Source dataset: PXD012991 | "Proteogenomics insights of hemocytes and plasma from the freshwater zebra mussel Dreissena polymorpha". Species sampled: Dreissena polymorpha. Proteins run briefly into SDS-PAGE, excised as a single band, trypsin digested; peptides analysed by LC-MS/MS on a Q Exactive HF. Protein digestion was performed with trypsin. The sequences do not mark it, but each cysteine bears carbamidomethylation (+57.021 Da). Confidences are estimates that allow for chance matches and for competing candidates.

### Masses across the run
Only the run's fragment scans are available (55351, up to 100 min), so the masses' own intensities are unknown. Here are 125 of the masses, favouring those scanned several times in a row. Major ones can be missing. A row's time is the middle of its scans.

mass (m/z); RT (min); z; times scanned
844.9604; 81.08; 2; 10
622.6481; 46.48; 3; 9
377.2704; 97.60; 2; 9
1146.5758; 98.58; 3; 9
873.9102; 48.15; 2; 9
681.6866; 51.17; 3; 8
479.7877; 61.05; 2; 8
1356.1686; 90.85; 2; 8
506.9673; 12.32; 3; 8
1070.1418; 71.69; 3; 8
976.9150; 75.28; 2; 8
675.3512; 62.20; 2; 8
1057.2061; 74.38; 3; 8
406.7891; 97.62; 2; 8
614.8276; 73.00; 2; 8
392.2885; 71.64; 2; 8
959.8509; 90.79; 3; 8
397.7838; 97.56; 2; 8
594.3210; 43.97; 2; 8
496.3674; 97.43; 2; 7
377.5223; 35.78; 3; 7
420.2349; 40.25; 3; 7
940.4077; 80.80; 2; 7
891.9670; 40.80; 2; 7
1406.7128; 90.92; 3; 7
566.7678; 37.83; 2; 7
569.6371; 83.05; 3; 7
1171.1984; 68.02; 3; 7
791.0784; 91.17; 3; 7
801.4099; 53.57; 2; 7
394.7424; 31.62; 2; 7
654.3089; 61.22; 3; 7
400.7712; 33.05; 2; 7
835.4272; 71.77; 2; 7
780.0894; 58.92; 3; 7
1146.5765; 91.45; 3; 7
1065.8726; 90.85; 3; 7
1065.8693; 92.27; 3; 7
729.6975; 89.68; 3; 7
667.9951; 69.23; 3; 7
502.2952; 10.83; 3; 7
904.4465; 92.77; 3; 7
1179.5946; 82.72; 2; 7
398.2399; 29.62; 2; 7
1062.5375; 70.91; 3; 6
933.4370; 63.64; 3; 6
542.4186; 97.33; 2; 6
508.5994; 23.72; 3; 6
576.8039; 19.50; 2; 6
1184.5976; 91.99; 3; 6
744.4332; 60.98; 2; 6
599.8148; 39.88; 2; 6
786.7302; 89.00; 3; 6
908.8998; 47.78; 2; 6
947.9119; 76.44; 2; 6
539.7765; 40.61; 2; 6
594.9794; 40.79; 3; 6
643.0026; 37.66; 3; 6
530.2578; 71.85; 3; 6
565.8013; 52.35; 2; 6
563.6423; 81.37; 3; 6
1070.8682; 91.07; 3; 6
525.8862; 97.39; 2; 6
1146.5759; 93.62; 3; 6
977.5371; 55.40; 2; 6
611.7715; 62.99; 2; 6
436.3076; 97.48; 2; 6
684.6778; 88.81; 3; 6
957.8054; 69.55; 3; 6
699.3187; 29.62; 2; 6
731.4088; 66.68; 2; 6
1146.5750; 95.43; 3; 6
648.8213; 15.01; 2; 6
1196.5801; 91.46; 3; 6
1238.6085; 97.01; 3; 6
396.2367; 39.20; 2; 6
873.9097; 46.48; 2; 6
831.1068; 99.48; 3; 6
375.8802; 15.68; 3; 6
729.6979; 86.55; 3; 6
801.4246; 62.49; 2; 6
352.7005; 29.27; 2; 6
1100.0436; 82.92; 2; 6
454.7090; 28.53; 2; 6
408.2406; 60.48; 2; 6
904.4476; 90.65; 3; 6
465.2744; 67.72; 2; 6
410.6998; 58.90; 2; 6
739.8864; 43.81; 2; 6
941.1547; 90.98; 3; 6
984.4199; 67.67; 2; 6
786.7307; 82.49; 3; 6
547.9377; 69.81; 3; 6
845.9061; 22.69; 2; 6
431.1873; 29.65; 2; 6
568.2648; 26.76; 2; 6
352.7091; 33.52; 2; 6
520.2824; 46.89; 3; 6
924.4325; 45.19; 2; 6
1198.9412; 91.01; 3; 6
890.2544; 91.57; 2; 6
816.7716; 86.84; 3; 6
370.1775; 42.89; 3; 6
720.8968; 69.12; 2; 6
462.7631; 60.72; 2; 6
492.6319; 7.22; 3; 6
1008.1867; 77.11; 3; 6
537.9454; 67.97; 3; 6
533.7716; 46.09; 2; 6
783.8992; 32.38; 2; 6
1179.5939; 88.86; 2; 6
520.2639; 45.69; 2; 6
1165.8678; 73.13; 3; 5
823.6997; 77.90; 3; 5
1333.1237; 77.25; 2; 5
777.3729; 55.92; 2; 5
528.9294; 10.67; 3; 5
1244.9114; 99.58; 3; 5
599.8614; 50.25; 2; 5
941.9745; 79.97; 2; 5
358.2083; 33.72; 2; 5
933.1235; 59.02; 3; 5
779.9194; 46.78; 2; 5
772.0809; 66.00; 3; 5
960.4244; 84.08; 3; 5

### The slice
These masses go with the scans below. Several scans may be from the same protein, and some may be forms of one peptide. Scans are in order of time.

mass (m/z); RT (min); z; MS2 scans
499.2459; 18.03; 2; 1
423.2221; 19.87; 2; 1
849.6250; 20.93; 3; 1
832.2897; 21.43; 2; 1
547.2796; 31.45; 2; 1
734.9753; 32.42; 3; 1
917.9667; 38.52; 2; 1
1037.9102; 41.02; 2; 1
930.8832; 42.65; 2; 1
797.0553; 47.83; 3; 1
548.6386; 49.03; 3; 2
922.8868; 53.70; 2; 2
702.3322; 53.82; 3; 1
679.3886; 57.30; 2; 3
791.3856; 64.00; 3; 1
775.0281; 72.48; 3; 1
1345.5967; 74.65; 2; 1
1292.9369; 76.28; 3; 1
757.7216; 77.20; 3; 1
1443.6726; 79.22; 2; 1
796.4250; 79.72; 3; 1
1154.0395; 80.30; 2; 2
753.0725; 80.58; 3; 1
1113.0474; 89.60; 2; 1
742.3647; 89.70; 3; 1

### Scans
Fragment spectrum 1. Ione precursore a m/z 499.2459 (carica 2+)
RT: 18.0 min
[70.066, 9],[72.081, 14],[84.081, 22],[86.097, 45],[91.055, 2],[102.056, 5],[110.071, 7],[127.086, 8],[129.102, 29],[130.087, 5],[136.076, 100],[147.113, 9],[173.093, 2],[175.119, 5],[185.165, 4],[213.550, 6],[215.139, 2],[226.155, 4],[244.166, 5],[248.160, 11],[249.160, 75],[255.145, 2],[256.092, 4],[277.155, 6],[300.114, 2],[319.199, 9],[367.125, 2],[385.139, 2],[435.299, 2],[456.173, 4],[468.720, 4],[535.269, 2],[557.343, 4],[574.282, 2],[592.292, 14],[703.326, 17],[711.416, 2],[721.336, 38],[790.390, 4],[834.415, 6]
Top hit: YIEGSEATK
Assignment confidence: 99%
Next best: -
Fragment annotation: 84.081 [immonium K-NH3]; 86.097 [immonium L/I]; 102.056 [immonium E]; 129.102 [y(1)-H2O]; 130.087 [y(1)-NH3]; 136.076 [immonium Y]; 147.113 [y(1)]; 173.093 [int(AT)]; 248.160 [y(2)]; 249.160 [a(2)]; 277.155 [b(2)]; 319.199 [y(3)]; 535.269 [y(5)]; 574.282 [y(6)-H2O]; 592.292 [y(6)]; 703.326 [y(7)-H2O]; 721.336 [y(7)]; 834.415 [y(8)]

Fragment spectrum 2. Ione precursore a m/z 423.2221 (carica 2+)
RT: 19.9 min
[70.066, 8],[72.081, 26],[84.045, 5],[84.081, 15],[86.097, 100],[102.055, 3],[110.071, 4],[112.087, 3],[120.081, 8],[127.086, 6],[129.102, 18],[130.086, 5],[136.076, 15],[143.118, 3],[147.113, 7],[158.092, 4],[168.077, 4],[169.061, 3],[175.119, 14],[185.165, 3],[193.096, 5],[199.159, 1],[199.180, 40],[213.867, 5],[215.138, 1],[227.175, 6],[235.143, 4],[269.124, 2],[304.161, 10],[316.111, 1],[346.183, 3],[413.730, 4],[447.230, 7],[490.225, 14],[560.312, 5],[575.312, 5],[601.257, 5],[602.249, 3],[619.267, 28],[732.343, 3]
Top hit: LIEGEER
Assignment confidence: 99%
Next best: -
Fragment annotation: 84.045 [immonium E-H2O]; 86.097 [immonium L/I]; 102.055 [immonium E]; 112.087 [immonium R-NH3]; 158.092 [y(1)-NH3]; 175.119 [y(1)]; 199.180 [a(2)]; 227.175 [b(2)]; 304.161 [y(2)]; 316.111 [int(EGE)]; 490.225 [y(4)]; 601.257 [y(5)-H2O]; 619.267 [y(5)]

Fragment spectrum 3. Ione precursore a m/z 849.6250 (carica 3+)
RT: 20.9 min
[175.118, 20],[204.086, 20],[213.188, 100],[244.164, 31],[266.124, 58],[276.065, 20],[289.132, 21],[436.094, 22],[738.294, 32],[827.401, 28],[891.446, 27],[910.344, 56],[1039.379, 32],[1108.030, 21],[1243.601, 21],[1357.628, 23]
Top hit: CDCGTCKCDEGYEGDSCSCPK via the M+2 peak
Assignment confidence: 90%
Next best: -
Fragment annotation: 244.164 [y(2)]; 276.065 [b(2)]; 436.094 [b(3)]; 738.294 [y(6)]; 910.344 [y(8)]; 1039.379 [y(9)]

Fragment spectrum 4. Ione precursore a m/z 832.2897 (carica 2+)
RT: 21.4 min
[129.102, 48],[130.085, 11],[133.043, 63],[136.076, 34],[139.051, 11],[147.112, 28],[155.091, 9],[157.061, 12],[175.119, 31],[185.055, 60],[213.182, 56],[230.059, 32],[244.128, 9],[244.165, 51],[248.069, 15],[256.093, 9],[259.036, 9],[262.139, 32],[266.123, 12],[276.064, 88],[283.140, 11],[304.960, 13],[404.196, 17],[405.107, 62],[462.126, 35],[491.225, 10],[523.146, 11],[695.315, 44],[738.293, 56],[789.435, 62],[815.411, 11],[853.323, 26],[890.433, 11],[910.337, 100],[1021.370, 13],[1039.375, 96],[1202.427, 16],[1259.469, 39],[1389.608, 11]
Top hit: CDEGYEGDSCSCPK
Assignment confidence: 99%
Next best: -
Fragment annotation: 129.102 [y(1)-H2O]; 130.085 [y(1)-NH3]; 133.043 [a(1)]; 136.076 [immonium Y]; 147.112 [y(1)]; 244.165 [y(2)]; 248.069 [a(2)]; 276.064 [b(2)]; 404.196 [y(3)]; 405.107 [b(3)]; 462.126 [b(4)]; 491.225 [y(4)]; 738.293 [y(6)]; 853.323 [y(7)]; 910.337 [y(8)]; 1021.370 [y(9)-H2O]; 1039.375 [y(9)]; 1202.427 [y(10)]; 1259.469 [y(11)]

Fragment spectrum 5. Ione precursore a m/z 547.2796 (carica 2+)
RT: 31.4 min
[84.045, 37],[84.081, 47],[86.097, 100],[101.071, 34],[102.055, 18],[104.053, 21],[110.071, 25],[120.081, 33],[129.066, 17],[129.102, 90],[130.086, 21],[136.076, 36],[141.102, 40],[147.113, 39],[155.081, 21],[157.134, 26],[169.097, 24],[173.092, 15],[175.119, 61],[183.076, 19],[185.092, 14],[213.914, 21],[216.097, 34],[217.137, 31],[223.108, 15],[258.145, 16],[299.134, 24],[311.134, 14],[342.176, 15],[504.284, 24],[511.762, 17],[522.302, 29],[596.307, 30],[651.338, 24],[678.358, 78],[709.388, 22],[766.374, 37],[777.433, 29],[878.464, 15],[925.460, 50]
Top hit: APSELSAYQK
Assignment confidence: 99%
Next best: -
Fragment annotation: 84.045 [immonium E-H2O]; 84.081 [immonium K-NH3]; 86.097 [immonium L/I]; 101.071 [immonium Q]; 102.055 [immonium E]; 129.102 [y(1)-H2O]; 130.086 [y(1)-NH3]; 136.076 [immonium Y]; 141.102 [a(2)]; 147.113 [y(1)]; 169.097 [b(2)]; 258.145 [y(2)-NH3]; 511.762 [y(9)²⁺]; 596.307 [y(5)]; 709.388 [y(6)]; 925.460 [y(8)]

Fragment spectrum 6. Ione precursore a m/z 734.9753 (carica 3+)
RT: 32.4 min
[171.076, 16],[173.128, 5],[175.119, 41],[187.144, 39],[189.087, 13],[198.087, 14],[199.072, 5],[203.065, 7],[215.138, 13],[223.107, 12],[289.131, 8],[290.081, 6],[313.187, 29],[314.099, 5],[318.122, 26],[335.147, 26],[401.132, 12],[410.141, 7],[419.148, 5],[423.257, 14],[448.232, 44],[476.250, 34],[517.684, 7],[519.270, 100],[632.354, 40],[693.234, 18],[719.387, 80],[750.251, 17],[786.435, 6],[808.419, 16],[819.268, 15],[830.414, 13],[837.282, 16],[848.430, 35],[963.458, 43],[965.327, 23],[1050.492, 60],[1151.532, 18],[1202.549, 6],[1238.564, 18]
Top hit: KCECDGSQSTSDESIALCR
Assignment confidence: 99%
Next best: -
Fragment annotation: 171.076 [int(ST-H2O)]; 175.119 [y(1)]; 189.087 [int(ST)]; 203.065 [int(SD)]; 289.131 [b(2)]; 290.081 [int(CE)]; 318.122 [y(2)-NH3]; 335.147 [y(2)]; 410.141 [b(7)-H2O²⁺]; 419.148 [b(7)²⁺]; 448.232 [y(3)]; 517.684 [b(9)-H2O²⁺]; 519.270 [y(4)]; 632.354 [y(5)]; 693.234 [b(5)]; 719.387 [y(6)]; 750.251 [b(6)]; 819.268 [b(7)-H2O]; 830.414 [y(7)-H2O]; 837.282 [b(7)]; 848.430 [y(7)]; 963.458 [y(8)]; 965.327 [b(8)]; 1050.492 [y(9)]; 1151.532 [y(10)]; 1238.564 [y(11)]

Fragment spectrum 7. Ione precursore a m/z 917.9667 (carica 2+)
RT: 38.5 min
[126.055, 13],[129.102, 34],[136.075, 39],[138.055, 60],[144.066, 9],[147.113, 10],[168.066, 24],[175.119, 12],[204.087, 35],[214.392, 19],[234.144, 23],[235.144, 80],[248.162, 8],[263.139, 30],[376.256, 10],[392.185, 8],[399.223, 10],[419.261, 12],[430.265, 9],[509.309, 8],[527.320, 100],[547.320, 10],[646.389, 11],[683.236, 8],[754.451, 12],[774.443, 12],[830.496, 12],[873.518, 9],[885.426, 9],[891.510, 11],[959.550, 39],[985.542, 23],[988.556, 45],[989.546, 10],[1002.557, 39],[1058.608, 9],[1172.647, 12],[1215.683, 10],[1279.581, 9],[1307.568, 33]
Top hit: YVENNNVEVQVQK(+43.01)TK
Assignment confidence: 85%
Next best: -
Fragment annotation: 129.102 [y(1)-H2O]; 136.075 [immonium Y]; 147.113 [y(1)]; 235.144 [a(2)]; 248.162 [y(2)]; 263.139 [b(2)]; 392.185 [b(3)]; 419.261 [y(3)]; 547.320 [y(4)]; 646.389 [y(5)]; 774.443 [y(6)]; 873.518 [y(7)]; 1002.557 [y(8)]

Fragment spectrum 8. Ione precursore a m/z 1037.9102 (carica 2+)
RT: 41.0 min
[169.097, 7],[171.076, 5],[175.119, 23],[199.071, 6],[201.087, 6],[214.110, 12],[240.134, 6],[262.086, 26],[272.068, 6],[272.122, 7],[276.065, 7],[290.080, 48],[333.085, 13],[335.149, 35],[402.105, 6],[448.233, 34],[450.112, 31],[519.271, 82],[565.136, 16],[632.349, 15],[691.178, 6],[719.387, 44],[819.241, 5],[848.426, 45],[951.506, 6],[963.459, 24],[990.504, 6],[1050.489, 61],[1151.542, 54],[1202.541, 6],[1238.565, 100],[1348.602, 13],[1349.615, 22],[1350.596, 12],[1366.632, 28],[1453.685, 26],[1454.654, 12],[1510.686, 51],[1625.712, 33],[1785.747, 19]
Against scan 6, this peptide measures about 128.10 Da lighter. Recurring here: scan 6's y(4), y(5), y(6), y(7), y(8), y(9), y(10) and y(11). Moved by the same mass: scan 6's b(5) to 565.136 (b(4) here).
Top hit: CECDGSQSTSDESIALCR
Assignment confidence: 99%
Next best: -
Fragment annotation: 175.119 [y(1)]; 262.086 [a(2)]; 272.068 [b(2)-H2O]; 276.065 [int(CD)]; 290.080 [b(2)]; 333.085 [int(CDG)]; 335.149 [y(2)]; 448.233 [y(3)]; 450.112 [b(3)]; 519.271 [y(4)]; 565.136 [b(4)]; 632.349 [y(5)]; 691.178 [b(6)-H2O]; 719.387 [y(6)]; 819.241 [b(7)-H2O]; 848.426 [y(7)]; 963.459 [y(8)]; 1050.489 [y(9)]; 1151.542 [y(10)]; 1238.565 [y(11)]; 1348.602 [y(12)-H2O]; 1349.615 [y(12)-NH3]; 1366.632 [y(12)]; 1510.686 [y(14)]; 1625.712 [y(15)]; 1785.747 [y(16)]

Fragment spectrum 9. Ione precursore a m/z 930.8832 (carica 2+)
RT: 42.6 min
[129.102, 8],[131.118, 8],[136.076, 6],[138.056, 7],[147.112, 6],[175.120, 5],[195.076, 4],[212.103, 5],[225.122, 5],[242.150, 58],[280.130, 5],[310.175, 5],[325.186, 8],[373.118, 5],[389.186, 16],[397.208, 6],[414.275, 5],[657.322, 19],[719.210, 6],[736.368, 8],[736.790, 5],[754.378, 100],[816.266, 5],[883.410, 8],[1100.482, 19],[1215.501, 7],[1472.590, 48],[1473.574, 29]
Top hit: LQM(+15.99)PCDGCEPPYSYK
Assignment confidence: 99%
Next best: -
Fragment annotation: 129.102 [y(1)-H2O]; 136.076 [immonium Y]; 147.112 [y(1)]; 225.122 [b(2)-NH3]; 242.150 [b(2)]; 310.175 [y(2)]; 325.186 [b(3)-CH4SO]; 373.118 [int(PCD)]; 389.186 [b(3)]; 397.208 [y(3)]; 657.322 [y(5)]; 719.210 [int(PCDGCE)]; 736.368 [y(6)-H2O]; 736.790 [y(12)²⁺]; 754.378 [y(6)]; 883.410 [y(7)]; 1100.482 [y(9)]; 1215.501 [y(10)]; 1472.590 [y(12)]

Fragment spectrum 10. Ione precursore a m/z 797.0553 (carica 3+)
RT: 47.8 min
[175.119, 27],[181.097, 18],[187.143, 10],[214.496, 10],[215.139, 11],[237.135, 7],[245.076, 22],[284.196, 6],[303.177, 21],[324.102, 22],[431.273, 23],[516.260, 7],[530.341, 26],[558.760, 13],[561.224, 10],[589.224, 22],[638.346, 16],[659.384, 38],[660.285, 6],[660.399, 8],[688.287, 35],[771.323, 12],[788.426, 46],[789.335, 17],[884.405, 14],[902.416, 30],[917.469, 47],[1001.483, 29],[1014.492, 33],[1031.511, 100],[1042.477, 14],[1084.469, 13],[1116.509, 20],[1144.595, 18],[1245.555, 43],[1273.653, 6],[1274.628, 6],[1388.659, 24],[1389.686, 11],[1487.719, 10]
Top hit: YCQHVTLVDEINEEEVKQR
Assignment confidence: 99%
Next best: -
Fragment annotation: 175.119 [y(1)]; 187.143 [int(TL-CO)]; 215.139 [int(TL)]; 237.135 [int(HV)]; 245.076 [int(DE)]; 303.177 [y(2)]; 324.102 [b(2)]; 431.273 [y(3)]; 516.260 [y(8)²⁺]; 530.341 [y(4)]; 558.760 [b(9)²⁺]; 561.224 [a(4)]; 589.224 [b(4)]; 659.384 [y(5)]; 688.287 [b(5)]; 771.323 [b(6)-H2O]; 788.426 [y(6)]; 789.335 [b(6)]; 884.405 [b(7)-H2O]; 902.416 [b(7)]; 917.469 [y(7)]; 1001.483 [b(8)]; 1014.492 [y(8)-NH3]; 1031.511 [y(8)]; 1116.509 [b(9)]; 1144.595 [y(9)]; 1245.555 [b(10)]; 1388.659 [y(11)]; 1487.719 [y(12)]

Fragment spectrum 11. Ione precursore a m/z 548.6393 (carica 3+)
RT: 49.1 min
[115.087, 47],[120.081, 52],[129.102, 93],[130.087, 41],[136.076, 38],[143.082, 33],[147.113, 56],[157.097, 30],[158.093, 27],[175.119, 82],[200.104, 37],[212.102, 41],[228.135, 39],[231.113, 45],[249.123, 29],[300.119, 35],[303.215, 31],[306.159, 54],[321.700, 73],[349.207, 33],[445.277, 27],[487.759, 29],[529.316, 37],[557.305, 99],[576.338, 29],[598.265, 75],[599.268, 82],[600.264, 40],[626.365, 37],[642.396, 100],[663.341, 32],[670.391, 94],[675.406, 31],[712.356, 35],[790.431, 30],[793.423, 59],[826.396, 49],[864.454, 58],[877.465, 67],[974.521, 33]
Top hit: ALRDTLPSDVNLTTK
Assignment confidence: 99%
Next best: -
Fragment annotation: 129.102 [y(1)-H2O]; 130.087 [y(1)-NH3]; 147.113 [y(1)]; 300.119 [int(PSD)]; 349.207 [y(3)]; 487.759 [y(9)²⁺]; 557.305 [b(5)]; 576.338 [y(5)]; 642.396 [a(6)]; 670.391 [b(6)]; 675.406 [y(6)]; 790.431 [y(7)]; 877.465 [y(8)]; 974.521 [y(9)]

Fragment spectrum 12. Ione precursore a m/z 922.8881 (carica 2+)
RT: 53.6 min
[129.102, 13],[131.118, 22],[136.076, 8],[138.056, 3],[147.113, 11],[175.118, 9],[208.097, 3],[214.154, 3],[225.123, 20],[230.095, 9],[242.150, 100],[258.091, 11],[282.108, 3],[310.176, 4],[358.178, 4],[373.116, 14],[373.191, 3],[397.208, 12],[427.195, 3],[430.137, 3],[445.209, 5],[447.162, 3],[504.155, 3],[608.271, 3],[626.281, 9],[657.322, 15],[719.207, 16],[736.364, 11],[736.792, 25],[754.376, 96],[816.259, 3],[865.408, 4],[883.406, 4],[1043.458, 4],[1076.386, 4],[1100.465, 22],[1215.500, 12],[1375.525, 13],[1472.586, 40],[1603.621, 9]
Relative to scan 9, the neutral mass is about 15.99 Da lighter. Shared peaks include scan 9's y(3), y(5), y(6), y(7), y(9), y(10), y(12) and y(12)²⁺. Shifted by that mass: that scan's b(3) to 373.191.
Top hit: LQMPCDGCEPPYSYK
Assignment confidence: 99%
Next best: -
Fragment annotation: 129.102 [y(1)-H2O]; 136.076 [immonium Y]; 147.113 [y(1)]; 214.154 [a(2)]; 225.123 [b(2)-NH3]; 230.095 [int(PC-CO)]; 242.150 [b(2)]; 258.091 [int(PC)]; 310.176 [y(2)]; 358.178 [int(PPY)]; 373.116 [int(PCD)]; 373.191 [b(3)]; 397.208 [y(3)]; 430.137 [int(PCDG)]; 445.209 [int(PPYS)]; 504.155 [int(MPCD)]; 608.271 [int(PPYSY)]; 657.322 [y(5)]; 719.207 [int(PCDGCE)]; 736.364 [y(6)-H2O]; 736.792 [y(12)²⁺]; 754.376 [y(6)]; 865.408 [y(7)-H2O]; 883.406 [y(7)]; 1043.458 [y(8)]; 1100.465 [y(9)]; 1215.500 [y(10)]; 1375.525 [y(11)]; 1472.586 [y(12)]; 1603.621 [y(13)]

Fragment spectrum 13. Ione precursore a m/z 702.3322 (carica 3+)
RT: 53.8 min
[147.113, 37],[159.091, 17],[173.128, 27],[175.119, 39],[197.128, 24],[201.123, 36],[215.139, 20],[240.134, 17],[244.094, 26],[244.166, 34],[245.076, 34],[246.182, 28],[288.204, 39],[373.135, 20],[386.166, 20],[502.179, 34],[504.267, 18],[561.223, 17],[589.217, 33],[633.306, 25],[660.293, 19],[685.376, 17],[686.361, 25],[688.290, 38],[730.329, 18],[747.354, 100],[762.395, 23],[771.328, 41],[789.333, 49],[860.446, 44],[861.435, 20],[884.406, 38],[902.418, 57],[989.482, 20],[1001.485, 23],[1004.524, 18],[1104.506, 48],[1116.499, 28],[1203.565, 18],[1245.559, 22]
Against scan 10, the neutral mass is about 284.17 Da lighter. The peaks in common include that scan's b(4), b(5), b(6), b(7), b(8), b(9) and b(10). Moved by the same mass: that scan's y(6) to 504.267 (y(4) here), y(7) to 633.306 (y(5) here), y(8) to 747.354 (y(6) here), y(11) to 1104.506 (y(9) here), y(12) to 1203.565 (y(10) here).
Top hit: YCQHVTLVDEINEEEVK
Assignment confidence: 99%
Next best: -
Fragment annotation: 147.113 [y(1)]; 173.128 [int(VT-CO)]; 197.128 [int(TL-H2O)]; 201.123 [int(VT)]; 215.139 [int(TL)]; 244.094 [int(NE)]; 245.076 [int(DE)]; 246.182 [y(2)]; 373.135 [int(NEE)]; 386.166 [b(6)-H2O²⁺]; 502.179 [int(NEEE)]; 504.267 [y(4)]; 561.223 [a(4)]; 589.217 [b(4)]; 633.306 [y(5)]; 660.293 [a(5)]; 688.290 [b(5)]; 730.329 [y(6)-NH3]; 747.354 [y(6)]; 771.328 [b(6)-H2O]; 789.333 [b(6)]; 860.446 [y(7)]; 884.406 [b(7)-H2O]; 902.418 [b(7)]; 989.482 [y(8)]; 1001.485 [b(8)]; 1104.506 [y(9)]; 1116.499 [b(9)]; 1203.565 [y(10)]; 1245.559 [b(10)]

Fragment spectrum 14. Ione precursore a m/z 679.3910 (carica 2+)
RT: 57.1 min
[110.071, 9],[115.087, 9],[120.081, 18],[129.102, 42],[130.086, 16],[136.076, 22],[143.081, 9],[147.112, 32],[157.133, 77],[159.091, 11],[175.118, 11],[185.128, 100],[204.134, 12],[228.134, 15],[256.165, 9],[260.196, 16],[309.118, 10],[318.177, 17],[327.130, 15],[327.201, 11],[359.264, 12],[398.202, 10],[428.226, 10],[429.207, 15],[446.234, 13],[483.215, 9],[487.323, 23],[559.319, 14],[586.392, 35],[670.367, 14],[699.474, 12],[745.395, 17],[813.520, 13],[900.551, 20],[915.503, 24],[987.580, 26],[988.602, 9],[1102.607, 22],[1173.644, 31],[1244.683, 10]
Top hit: LAADSSNIVQVIK
Assignment confidence: 99%
Next best: -
Fragment annotation: 115.087 [int(AA-CO)]; 129.102 [y(1)-H2O]; 130.086 [y(1)-NH3]; 143.081 [int(AA)]; 147.112 [y(1)]; 157.133 [a(2)]; 185.128 [b(2)]; 228.134 [int(NI)]; 256.165 [b(3)]; 260.196 [y(2)]; 327.201 [int(NIV)]; 359.264 [y(3)]; 487.323 [y(4)]; 586.392 [y(5)]; 699.474 [y(6)]; 813.520 [y(7)]; 900.551 [y(8)]; 987.580 [y(9)]; 1102.607 [y(10)]; 1173.644 [y(11)]; 1244.683 [y(12)]
Probably mixed in: QGTGVGLWIQNGK/2 at m/z 679.37, with 204.134 [y(2)]; 318.177 [y(3)]; 446.234 [y(4)]; 559.319 [y(5)]; 745.395 [y(6)]; 915.503 [y(8)]

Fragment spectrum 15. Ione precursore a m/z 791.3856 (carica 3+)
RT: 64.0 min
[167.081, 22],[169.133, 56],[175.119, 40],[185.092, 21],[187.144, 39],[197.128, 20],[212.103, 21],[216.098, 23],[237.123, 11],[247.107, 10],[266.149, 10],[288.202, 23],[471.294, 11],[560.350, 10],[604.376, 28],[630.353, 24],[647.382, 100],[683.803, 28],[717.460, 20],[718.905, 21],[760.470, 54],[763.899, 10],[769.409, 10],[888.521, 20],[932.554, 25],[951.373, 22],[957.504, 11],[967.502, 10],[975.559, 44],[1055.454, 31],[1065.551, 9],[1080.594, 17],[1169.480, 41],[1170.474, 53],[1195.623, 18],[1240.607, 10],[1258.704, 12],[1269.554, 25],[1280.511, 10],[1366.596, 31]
Top hit: YTEAENQDYPSVSQISTK(+43.01)IR
Assignment confidence: 40%
Next best: -
Fragment annotation: 175.119 [y(1)]; 237.123 [a(2)]; 247.107 [b(2)-H2O]; 288.202 [y(2)]; 560.350 [y(4)]; 630.353 [y(5)-NH3]; 647.382 [y(5)]; 760.470 [y(6)]; 888.521 [y(7)]; 951.373 [b(8)]; 975.559 [y(8)]; 1258.704 [y(11)]; 1280.511 [b(11)-H2O]

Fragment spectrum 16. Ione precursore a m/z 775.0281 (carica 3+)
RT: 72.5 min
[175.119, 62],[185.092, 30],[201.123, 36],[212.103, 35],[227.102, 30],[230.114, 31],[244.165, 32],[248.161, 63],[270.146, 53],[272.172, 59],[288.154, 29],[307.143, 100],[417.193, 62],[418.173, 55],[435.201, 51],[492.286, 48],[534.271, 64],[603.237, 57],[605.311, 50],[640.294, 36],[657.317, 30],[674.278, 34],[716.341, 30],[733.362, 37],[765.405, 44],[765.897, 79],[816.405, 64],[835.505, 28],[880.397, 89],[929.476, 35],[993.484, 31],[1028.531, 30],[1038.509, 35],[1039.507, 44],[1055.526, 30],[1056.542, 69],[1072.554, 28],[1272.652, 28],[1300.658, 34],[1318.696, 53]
Top hit: VSGNLDAPEGGFDAIM(+15.99)QAVQCK
Assignment confidence: 90%
Next best: -
Fragment annotation: 307.143 [y(2)]; 417.193 [y(3)-H2O]; 418.173 [y(3)-NH3]; 435.201 [y(3)]; 534.271 [y(4)]; 603.237 [int(PEGGFD)]; 605.311 [y(5)]; 640.294 [b(7)-NH3]; 657.317 [b(7)]; 716.341 [y(6)-NH3]; 733.362 [y(6)]; 816.405 [y(7)-CH4SO]; 880.397 [y(7)]; 993.484 [y(8)]

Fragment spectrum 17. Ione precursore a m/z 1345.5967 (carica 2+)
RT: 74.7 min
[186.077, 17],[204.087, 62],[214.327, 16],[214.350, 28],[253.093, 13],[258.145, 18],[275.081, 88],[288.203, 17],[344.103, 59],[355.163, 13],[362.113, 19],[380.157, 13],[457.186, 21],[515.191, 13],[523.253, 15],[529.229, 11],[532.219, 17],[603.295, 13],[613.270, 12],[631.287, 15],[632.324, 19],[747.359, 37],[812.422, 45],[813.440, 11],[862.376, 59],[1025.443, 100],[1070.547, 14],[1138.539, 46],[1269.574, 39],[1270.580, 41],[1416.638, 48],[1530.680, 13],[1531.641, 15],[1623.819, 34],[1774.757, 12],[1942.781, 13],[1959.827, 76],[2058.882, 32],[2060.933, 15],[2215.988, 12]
Top hit: NCSLGVVGEDQNFMIYDDEQVEK via the M+1 peak
Assignment confidence: 99%
Next best: -
Fragment annotation: 258.145 [y(2)-H2O]; 275.081 [b(2)]; 344.103 [b(3)-H2O]; 362.113 [b(3)]; 457.186 [b(4)-H2O]; 515.191 [b(5)-NH3]; 532.219 [b(5)]; 603.295 [a(6)]; 631.287 [b(6)]; 632.324 [y(5)]; 747.359 [y(6)]; 862.376 [y(7)]; 1025.443 [y(8)]; 1269.574 [y(10)]; 1270.580 [y(10) isotope]; 1416.638 [y(11)]; 1530.680 [y(12)]; 1959.827 [y(16)]; 2058.882 [y(17)]

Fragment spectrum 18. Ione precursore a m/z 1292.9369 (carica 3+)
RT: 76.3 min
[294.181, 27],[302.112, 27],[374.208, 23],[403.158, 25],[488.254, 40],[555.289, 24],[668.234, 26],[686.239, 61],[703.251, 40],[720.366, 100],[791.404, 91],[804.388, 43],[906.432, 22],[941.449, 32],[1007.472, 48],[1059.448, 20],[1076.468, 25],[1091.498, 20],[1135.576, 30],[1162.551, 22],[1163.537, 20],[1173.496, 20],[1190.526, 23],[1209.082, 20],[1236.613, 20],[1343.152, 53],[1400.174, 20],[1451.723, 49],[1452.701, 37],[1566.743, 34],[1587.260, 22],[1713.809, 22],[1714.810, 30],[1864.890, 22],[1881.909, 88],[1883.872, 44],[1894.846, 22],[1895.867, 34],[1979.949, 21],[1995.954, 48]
Top hit: WDTEGNPLYNPATSSFVNPAFDNTTKTDAPSNQKF via the M+2 peak
Assignment confidence: 90%
Next best: -
Fragment annotation: 294.181 [y(2)]; 302.112 [b(2)]; 374.208 [int(PLY)]; 403.158 [b(3)]; 488.254 [int(NPLY)]; 555.289 [int(PSNQK)]; 686.239 [b(6)-NH3]; 720.366 [y(6)]; 791.404 [y(7)]; 906.432 [y(8)]; 941.449 [y(17)²⁺]; 1007.472 [y(9)]; 1059.448 [b(9)-NH3]; 1076.468 [b(9)]; 1135.576 [y(10)]; 1173.496 [b(10)-NH3]; 1190.526 [b(10)]; 1236.613 [y(11)]; 1343.152 [y(25)²⁺]; 1400.174 [y(26)²⁺]; 1451.723 [y(13)]; 1566.743 [y(14)]; 1713.809 [y(15)]; 1714.810 [y(15) isotope]; 1864.890 [y(17)-NH3]; 1881.909 [y(17)]; 1995.954 [y(18)]

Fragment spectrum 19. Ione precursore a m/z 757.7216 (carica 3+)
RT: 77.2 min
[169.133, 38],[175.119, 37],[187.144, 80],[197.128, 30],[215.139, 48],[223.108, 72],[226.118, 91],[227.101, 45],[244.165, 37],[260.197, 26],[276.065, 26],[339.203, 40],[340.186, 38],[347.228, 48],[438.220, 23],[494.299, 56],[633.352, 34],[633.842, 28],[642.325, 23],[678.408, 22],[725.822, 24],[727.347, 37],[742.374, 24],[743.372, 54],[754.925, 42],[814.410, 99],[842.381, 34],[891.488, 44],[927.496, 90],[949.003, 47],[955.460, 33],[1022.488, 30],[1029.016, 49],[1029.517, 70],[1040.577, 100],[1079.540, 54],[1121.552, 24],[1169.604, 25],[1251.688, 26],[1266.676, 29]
Top hit: ITCDCITRPVFTEAIFSLK
Assignment confidence: 99%
Next best: -
Fragment annotation: 187.144 [a(2)]; 197.128 [b(2)-H2O]; 215.139 [b(2)]; 260.197 [y(2)]; 347.228 [y(3)]; 494.299 [y(4)]; 678.408 [y(6)]; 754.925 [y(13)²⁺]; 891.488 [y(15)²⁺]; 949.003 [y(16)²⁺]; 1029.016 [y(17)²⁺]; 1029.517 [y(17)²⁺ isotope]; 1079.540 [y(18)²⁺]; 1251.688 [y(11)]

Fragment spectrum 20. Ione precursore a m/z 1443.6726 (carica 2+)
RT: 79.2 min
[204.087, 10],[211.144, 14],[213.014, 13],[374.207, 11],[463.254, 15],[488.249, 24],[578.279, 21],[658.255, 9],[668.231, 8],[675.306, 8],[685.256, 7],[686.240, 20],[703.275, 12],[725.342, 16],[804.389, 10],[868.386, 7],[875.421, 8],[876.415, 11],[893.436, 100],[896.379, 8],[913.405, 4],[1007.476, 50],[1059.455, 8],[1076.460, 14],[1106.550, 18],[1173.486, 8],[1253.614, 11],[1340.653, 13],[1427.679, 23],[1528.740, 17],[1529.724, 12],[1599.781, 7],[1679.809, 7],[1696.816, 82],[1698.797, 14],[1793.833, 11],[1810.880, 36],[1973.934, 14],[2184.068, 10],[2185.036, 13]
Top hit: WDTEGNPLYNPATSSFVNPAFDNTTK
Assignment confidence: 90%
Next best: -
Fragment annotation: 211.144 [int(PL)]; 374.207 [int(PLY)]; 463.254 [y(4)]; 488.249 [int(NPLY)]; 578.279 [y(5)]; 685.256 [b(6)-H2O]; 686.240 [b(6)-NH3]; 703.275 [b(6)]; 725.342 [y(6)]; 875.421 [y(8)-H2O]; 876.415 [y(8)-NH3]; 893.436 [y(8)]; 896.379 [b(8)-NH3]; 913.405 [b(8)]; 1007.476 [y(9)]; 1059.455 [b(9)-NH3]; 1076.460 [b(9)]; 1106.550 [y(10)]; 1173.486 [b(10)-NH3]; 1253.614 [y(11)]; 1340.653 [y(12)]; 1427.679 [y(13)]; 1528.740 [y(14)]; 1599.781 [y(15)]; 1679.809 [y(16)-NH3]; 1696.816 [y(16)]; 1793.833 [y(17)-NH3]; 1810.880 [y(17)]; 1973.934 [y(18)]; 2184.068 [y(20)]

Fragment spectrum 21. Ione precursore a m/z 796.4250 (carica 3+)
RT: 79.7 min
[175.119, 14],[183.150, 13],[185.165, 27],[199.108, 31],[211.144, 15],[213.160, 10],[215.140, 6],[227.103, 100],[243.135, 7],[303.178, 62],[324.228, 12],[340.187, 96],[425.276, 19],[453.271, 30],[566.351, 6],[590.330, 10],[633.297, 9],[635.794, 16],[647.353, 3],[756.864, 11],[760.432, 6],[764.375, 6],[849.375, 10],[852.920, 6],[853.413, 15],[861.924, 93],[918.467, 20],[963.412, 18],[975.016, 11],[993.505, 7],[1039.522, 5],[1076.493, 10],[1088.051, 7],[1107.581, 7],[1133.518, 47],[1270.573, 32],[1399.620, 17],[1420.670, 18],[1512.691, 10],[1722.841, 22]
Top hit: VLPEIIPILEHGLNSEQSDQR
Assignment confidence: 99%
Next best: -
Fragment annotation: 175.119 [y(1)]; 183.150 [int(LP-CO)]; 185.165 [a(2)]; 199.108 [int(PE-CO)]; 211.144 [int(LP)]; 213.160 [b(2)]; 215.140 [int(EI-CO)]; 227.103 [int(PE)]; 243.135 [int(EI)]; 303.178 [y(2)]; 324.228 [int(IIP)]; 340.187 [int(LPE)]; 453.271 [int(LPEI)]; 590.330 [int(PILEH)]; 633.297 [y(5)]; 635.794 [y(11)²⁺]; 647.353 [int(PILEHG)]; 756.864 [y(13)²⁺]; 849.375 [y(7)]; 852.920 [y(15)-H2O²⁺]; 853.413 [y(15)-NH3²⁺]; 861.924 [y(15)²⁺]; 918.467 [y(16)²⁺]; 963.412 [y(8)]; 975.016 [y(17)²⁺]; 1039.522 [y(18)²⁺]; 1076.493 [y(9)]; 1088.051 [y(19)²⁺]; 1133.518 [y(10)]; 1270.573 [y(11)]; 1399.620 [y(12)]; 1512.691 [y(13)]; 1722.841 [y(15)]

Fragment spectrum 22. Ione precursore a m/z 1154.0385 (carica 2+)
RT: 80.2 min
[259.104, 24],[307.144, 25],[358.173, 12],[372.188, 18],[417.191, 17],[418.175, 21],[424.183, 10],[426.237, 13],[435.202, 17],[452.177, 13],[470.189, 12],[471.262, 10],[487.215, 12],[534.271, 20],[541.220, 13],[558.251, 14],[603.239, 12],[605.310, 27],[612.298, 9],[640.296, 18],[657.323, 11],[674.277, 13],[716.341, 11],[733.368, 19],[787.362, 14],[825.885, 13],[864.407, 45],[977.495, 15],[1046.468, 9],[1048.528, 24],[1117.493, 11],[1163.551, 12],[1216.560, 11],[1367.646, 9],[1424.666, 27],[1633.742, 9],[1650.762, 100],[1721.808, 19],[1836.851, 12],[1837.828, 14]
Compared with scan 16, this peptide measures about 16.00 Da lighter. Shared peaks include that scan's b(7), y(2), y(3), y(4), y(5) and y(6). Shifted by that mass: that scan's y(7) to 864.407, y(8) to 977.495.
Top hit: VSGNLDAPEGGFDAIMQAVQCK
Assignment confidence: 99%
Next best: -
Fragment annotation: 259.104 [int(SGN)]; 307.144 [y(2)]; 358.173 [b(4)]; 372.188 [int(SGNL)]; 417.191 [y(3)-H2O]; 418.175 [y(3)-NH3]; 435.202 [y(3)]; 471.262 [b(5)]; 534.271 [y(4)]; 603.239 [int(PEGGFD)]; 605.310 [y(5)]; 640.296 [b(7)-NH3]; 657.323 [b(7)]; 716.341 [y(6)-NH3]; 733.368 [y(6)]; 825.885 [y(15)²⁺]; 864.407 [y(7)]; 977.495 [y(8)]; 1048.528 [y(9)]; 1163.551 [y(10)]; 1367.646 [y(12)]; 1424.666 [y(13)]; 1633.742 [y(15)-NH3]; 1650.762 [y(15)]; 1721.808 [y(16)]

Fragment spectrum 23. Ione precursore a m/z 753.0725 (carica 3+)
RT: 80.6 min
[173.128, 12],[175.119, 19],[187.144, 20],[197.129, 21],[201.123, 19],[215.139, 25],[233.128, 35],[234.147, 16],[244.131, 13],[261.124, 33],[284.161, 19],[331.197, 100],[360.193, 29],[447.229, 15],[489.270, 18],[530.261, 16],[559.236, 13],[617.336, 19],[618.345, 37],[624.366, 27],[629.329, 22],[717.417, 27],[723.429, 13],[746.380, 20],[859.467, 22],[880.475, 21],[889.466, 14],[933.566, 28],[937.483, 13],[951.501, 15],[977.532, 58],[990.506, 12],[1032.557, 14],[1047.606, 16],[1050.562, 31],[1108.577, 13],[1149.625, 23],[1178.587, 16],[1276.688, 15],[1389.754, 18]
Top hit: LGFGSFVDKVVMPYVSTVPSK
Assignment confidence: 90%
Next best: -
Fragment annotation: 173.128 [int(TV-CO)]; 197.129 [int(VP)]; 201.123 [int(TV)]; 233.128 [int(PY-CO)]; 234.147 [y(2)]; 244.131 [int(DK)]; 261.124 [int(PY)]; 284.161 [int(VPS)]; 331.197 [y(3)]; 360.193 [int(PYV)]; 489.270 [y(9)²⁺]; 618.345 [y(6)]; 717.417 [y(7)]; 880.475 [y(8)]; 951.501 [b(9)]; 977.532 [y(9)]; 1032.557 [b(10)-H2O]; 1050.562 [b(10)]; 1108.577 [y(10)]; 1149.625 [b(11)]
Probably mixed in: LTLSTMLEGLSAGGR/2 at m/z 753.40, with 175.119 [y(1)]; 215.139 [b(2)]; 447.229 [y(5)]; 617.336 [y(7)]; 746.380 [y(8)]; 859.467 [y(9)]; 889.466 [b(8)]; 990.506 [y(10)]; 1178.587 [y(12)]

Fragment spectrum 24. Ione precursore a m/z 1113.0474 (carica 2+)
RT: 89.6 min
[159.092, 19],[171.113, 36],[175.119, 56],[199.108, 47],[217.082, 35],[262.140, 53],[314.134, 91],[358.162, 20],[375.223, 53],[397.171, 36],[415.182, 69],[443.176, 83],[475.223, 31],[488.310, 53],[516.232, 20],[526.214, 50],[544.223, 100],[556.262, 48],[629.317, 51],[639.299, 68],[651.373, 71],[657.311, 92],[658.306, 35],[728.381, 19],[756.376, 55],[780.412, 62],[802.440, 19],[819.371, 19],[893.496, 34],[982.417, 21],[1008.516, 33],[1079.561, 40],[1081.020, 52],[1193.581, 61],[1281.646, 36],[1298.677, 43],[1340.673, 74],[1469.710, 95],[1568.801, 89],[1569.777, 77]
Top hit: TPTDELVEFNADIEYILDK
Assignment confidence: 99%
Next best: -
Fragment annotation: 171.113 [a(2)]; 199.108 [b(2)]; 217.082 [int(TD)]; 262.140 [y(2)]; 314.134 [int(PTD)]; 358.162 [int(DEL)]; 375.223 [y(3)]; 397.171 [b(4)-H2O]; 415.182 [b(4)]; 443.176 [int(PTDE)]; 488.310 [y(4)]; 516.232 [a(5)]; 526.214 [b(5)-H2O]; 544.223 [b(5)]; 556.262 [int(PTDEL)]; 629.317 [a(6)]; 639.299 [b(6)-H2O]; 651.373 [y(5)]; 657.311 [b(6)]; 728.381 [a(7)]; 756.376 [b(7)]; 780.412 [y(6)]; 893.496 [y(7)]; 1008.516 [y(8)]; 1079.561 [y(9)]; 1340.673 [y(11)]; 1469.710 [y(12)]; 1568.801 [y(13)]

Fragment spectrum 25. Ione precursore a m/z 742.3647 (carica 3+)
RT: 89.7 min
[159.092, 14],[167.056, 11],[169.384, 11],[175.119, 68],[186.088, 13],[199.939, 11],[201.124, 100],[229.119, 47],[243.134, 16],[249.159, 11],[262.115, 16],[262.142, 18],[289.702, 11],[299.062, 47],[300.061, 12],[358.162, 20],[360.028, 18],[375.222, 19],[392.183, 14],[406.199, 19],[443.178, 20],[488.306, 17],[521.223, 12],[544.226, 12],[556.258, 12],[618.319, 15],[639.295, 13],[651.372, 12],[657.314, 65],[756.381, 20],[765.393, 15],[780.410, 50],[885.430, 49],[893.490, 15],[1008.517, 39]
The same neutral mass as scan 24, in a different charge state and at about the same time. Recurring here: that scan's b(7), y(2), y(3), y(4), y(5), y(6), y(7) and y(8).
Top hit: TPTDELVEFNADIEYILDK
Assignment confidence: 99%
Next best: -
Fragment annotation: 262.142 [y(2)]; 358.162 [int(DEL)]; 375.222 [y(3)]; 406.199 [int(IEY)]; 443.178 [int(PTDE)]; 488.306 [y(4)]; 521.223 [int(DIEY)]; 544.226 [b(5)]; 556.258 [int(PTDEL)]; 639.295 [b(6)-H2O]; 651.372 [y(5)]; 657.314 [b(6)]; 756.381 [b(7)]; 780.410 [y(6)]; 885.430 [b(8)]; 893.490 [y(7)]; 1008.517 [y(8)]

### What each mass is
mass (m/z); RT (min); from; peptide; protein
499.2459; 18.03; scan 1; YIEGSEATK; Integrin beta (A0A9D4MDC5)
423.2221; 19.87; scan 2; LIEGEER; Proteasome subunit alpha type (A0A9D4HZ59)
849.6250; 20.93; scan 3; CDCGTCKCDEGYEGDSCSCPK via the M+2 peak; Integrin beta (A0A9D4MDC5)
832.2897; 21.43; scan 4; CDEGYEGDSCSCPK; Integrin beta (A0A9D4MDC5)
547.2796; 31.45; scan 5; APSELSAYQK; Proteasome subunit alpha type (A0A9D4HZ59)
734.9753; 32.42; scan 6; KCECDGSQSTSDESIALCR; Integrin beta (A0A9D4MDC5)
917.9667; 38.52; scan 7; YVENNNVEVQVQK(+43.01)TK; Integrin beta (A0A9D4MDC5)
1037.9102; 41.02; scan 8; CECDGSQSTSDESIALCR; Integrin beta (A0A9D4MDC5)
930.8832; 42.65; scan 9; LQM(+15.99)PCDGCEPPYSYK; Integrin beta (A0A9D4MDC5)
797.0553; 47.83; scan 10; YCQHVTLVDEINEEEVKQR; Integrin beta (A0A9D4MDC5)
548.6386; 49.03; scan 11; ALRDTLPSDVNLTTK; Proteasome subunit alpha type (A0A9D4HZ59)
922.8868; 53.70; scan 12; LQMPCDGCEPPYSYK; Integrin beta (A0A9D4MDC5)
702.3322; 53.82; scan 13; YCQHVTLVDEINEEEVK; Integrin beta (A0A9D4MDC5)
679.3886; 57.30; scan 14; LAADSSNIVQVIK; Integrin beta (A0A9D4MDC5)
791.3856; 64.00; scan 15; YTEAENQDYPSVSQISTK(+43.01)IR (only a guess); Integrin beta (A0A9D4MDC5), if the peptide is right
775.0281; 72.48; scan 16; VSGNLDAPEGGFDAIM(+15.99)QAVQCK; Integrin beta (A0A9D4MDC5)
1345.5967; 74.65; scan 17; NCSLGVVGEDQNFMIYDDEQVEK via the M+1 peak; Proteasome subunit alpha type (A0A9D4HZ59)
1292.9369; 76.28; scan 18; WDTEGNPLYNPATSSFVNPAFDNTTKTDAPSNQKF via the M+2 peak; a variant or close relative of Integrin beta (A0A9D4MDC5)
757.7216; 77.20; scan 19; ITCDCITRPVFTEAIFSLK; Uncharacterized protein (A0A9D4HGB3)
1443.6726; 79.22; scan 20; WDTEGNPLYNPATSSFVNPAFDNTTK; Integrin beta (A0A9D4MDC5)
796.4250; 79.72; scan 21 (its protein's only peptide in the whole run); VLPEIIPILEHGLNSEQSDQR; Uncharacterized protein (A0A9D4N029) (rests on one peptide)
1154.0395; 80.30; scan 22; VSGNLDAPEGGFDAIMQAVQCK; Integrin beta (A0A9D4MDC5)
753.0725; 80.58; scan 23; LGFGSFVDKVVMPYVSTVPSK; Integrin beta (A0A9D4MDC5)
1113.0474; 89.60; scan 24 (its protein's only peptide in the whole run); TPTDELVEFNADIEYILDK; Uncharacterized protein (A0A9D4K0K3) (rests on one peptide)
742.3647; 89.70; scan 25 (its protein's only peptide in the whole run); TPTDELVEFNADIEYILDK; Uncharacterized protein (A0A9D4K0K3) (rests on one peptide)

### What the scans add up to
- Scans 1, 3, 4, 6, 7, 8, 9, 10, 12, 13, 14, 16, 18, 20, 22 and 23: 14 peptides of Integrin beta (DPMN_036861, A0A9D4MDC5) or of its close relatives. Scan 15 may belong here too.
- Scans 2, 5, 11 and 17: 4 peptides of Proteasome subunit alpha type (DPMN_044911, A0A9D4HZ59). These scans cover residues 52-61, 194-231 and 235-241 of its 281 residues.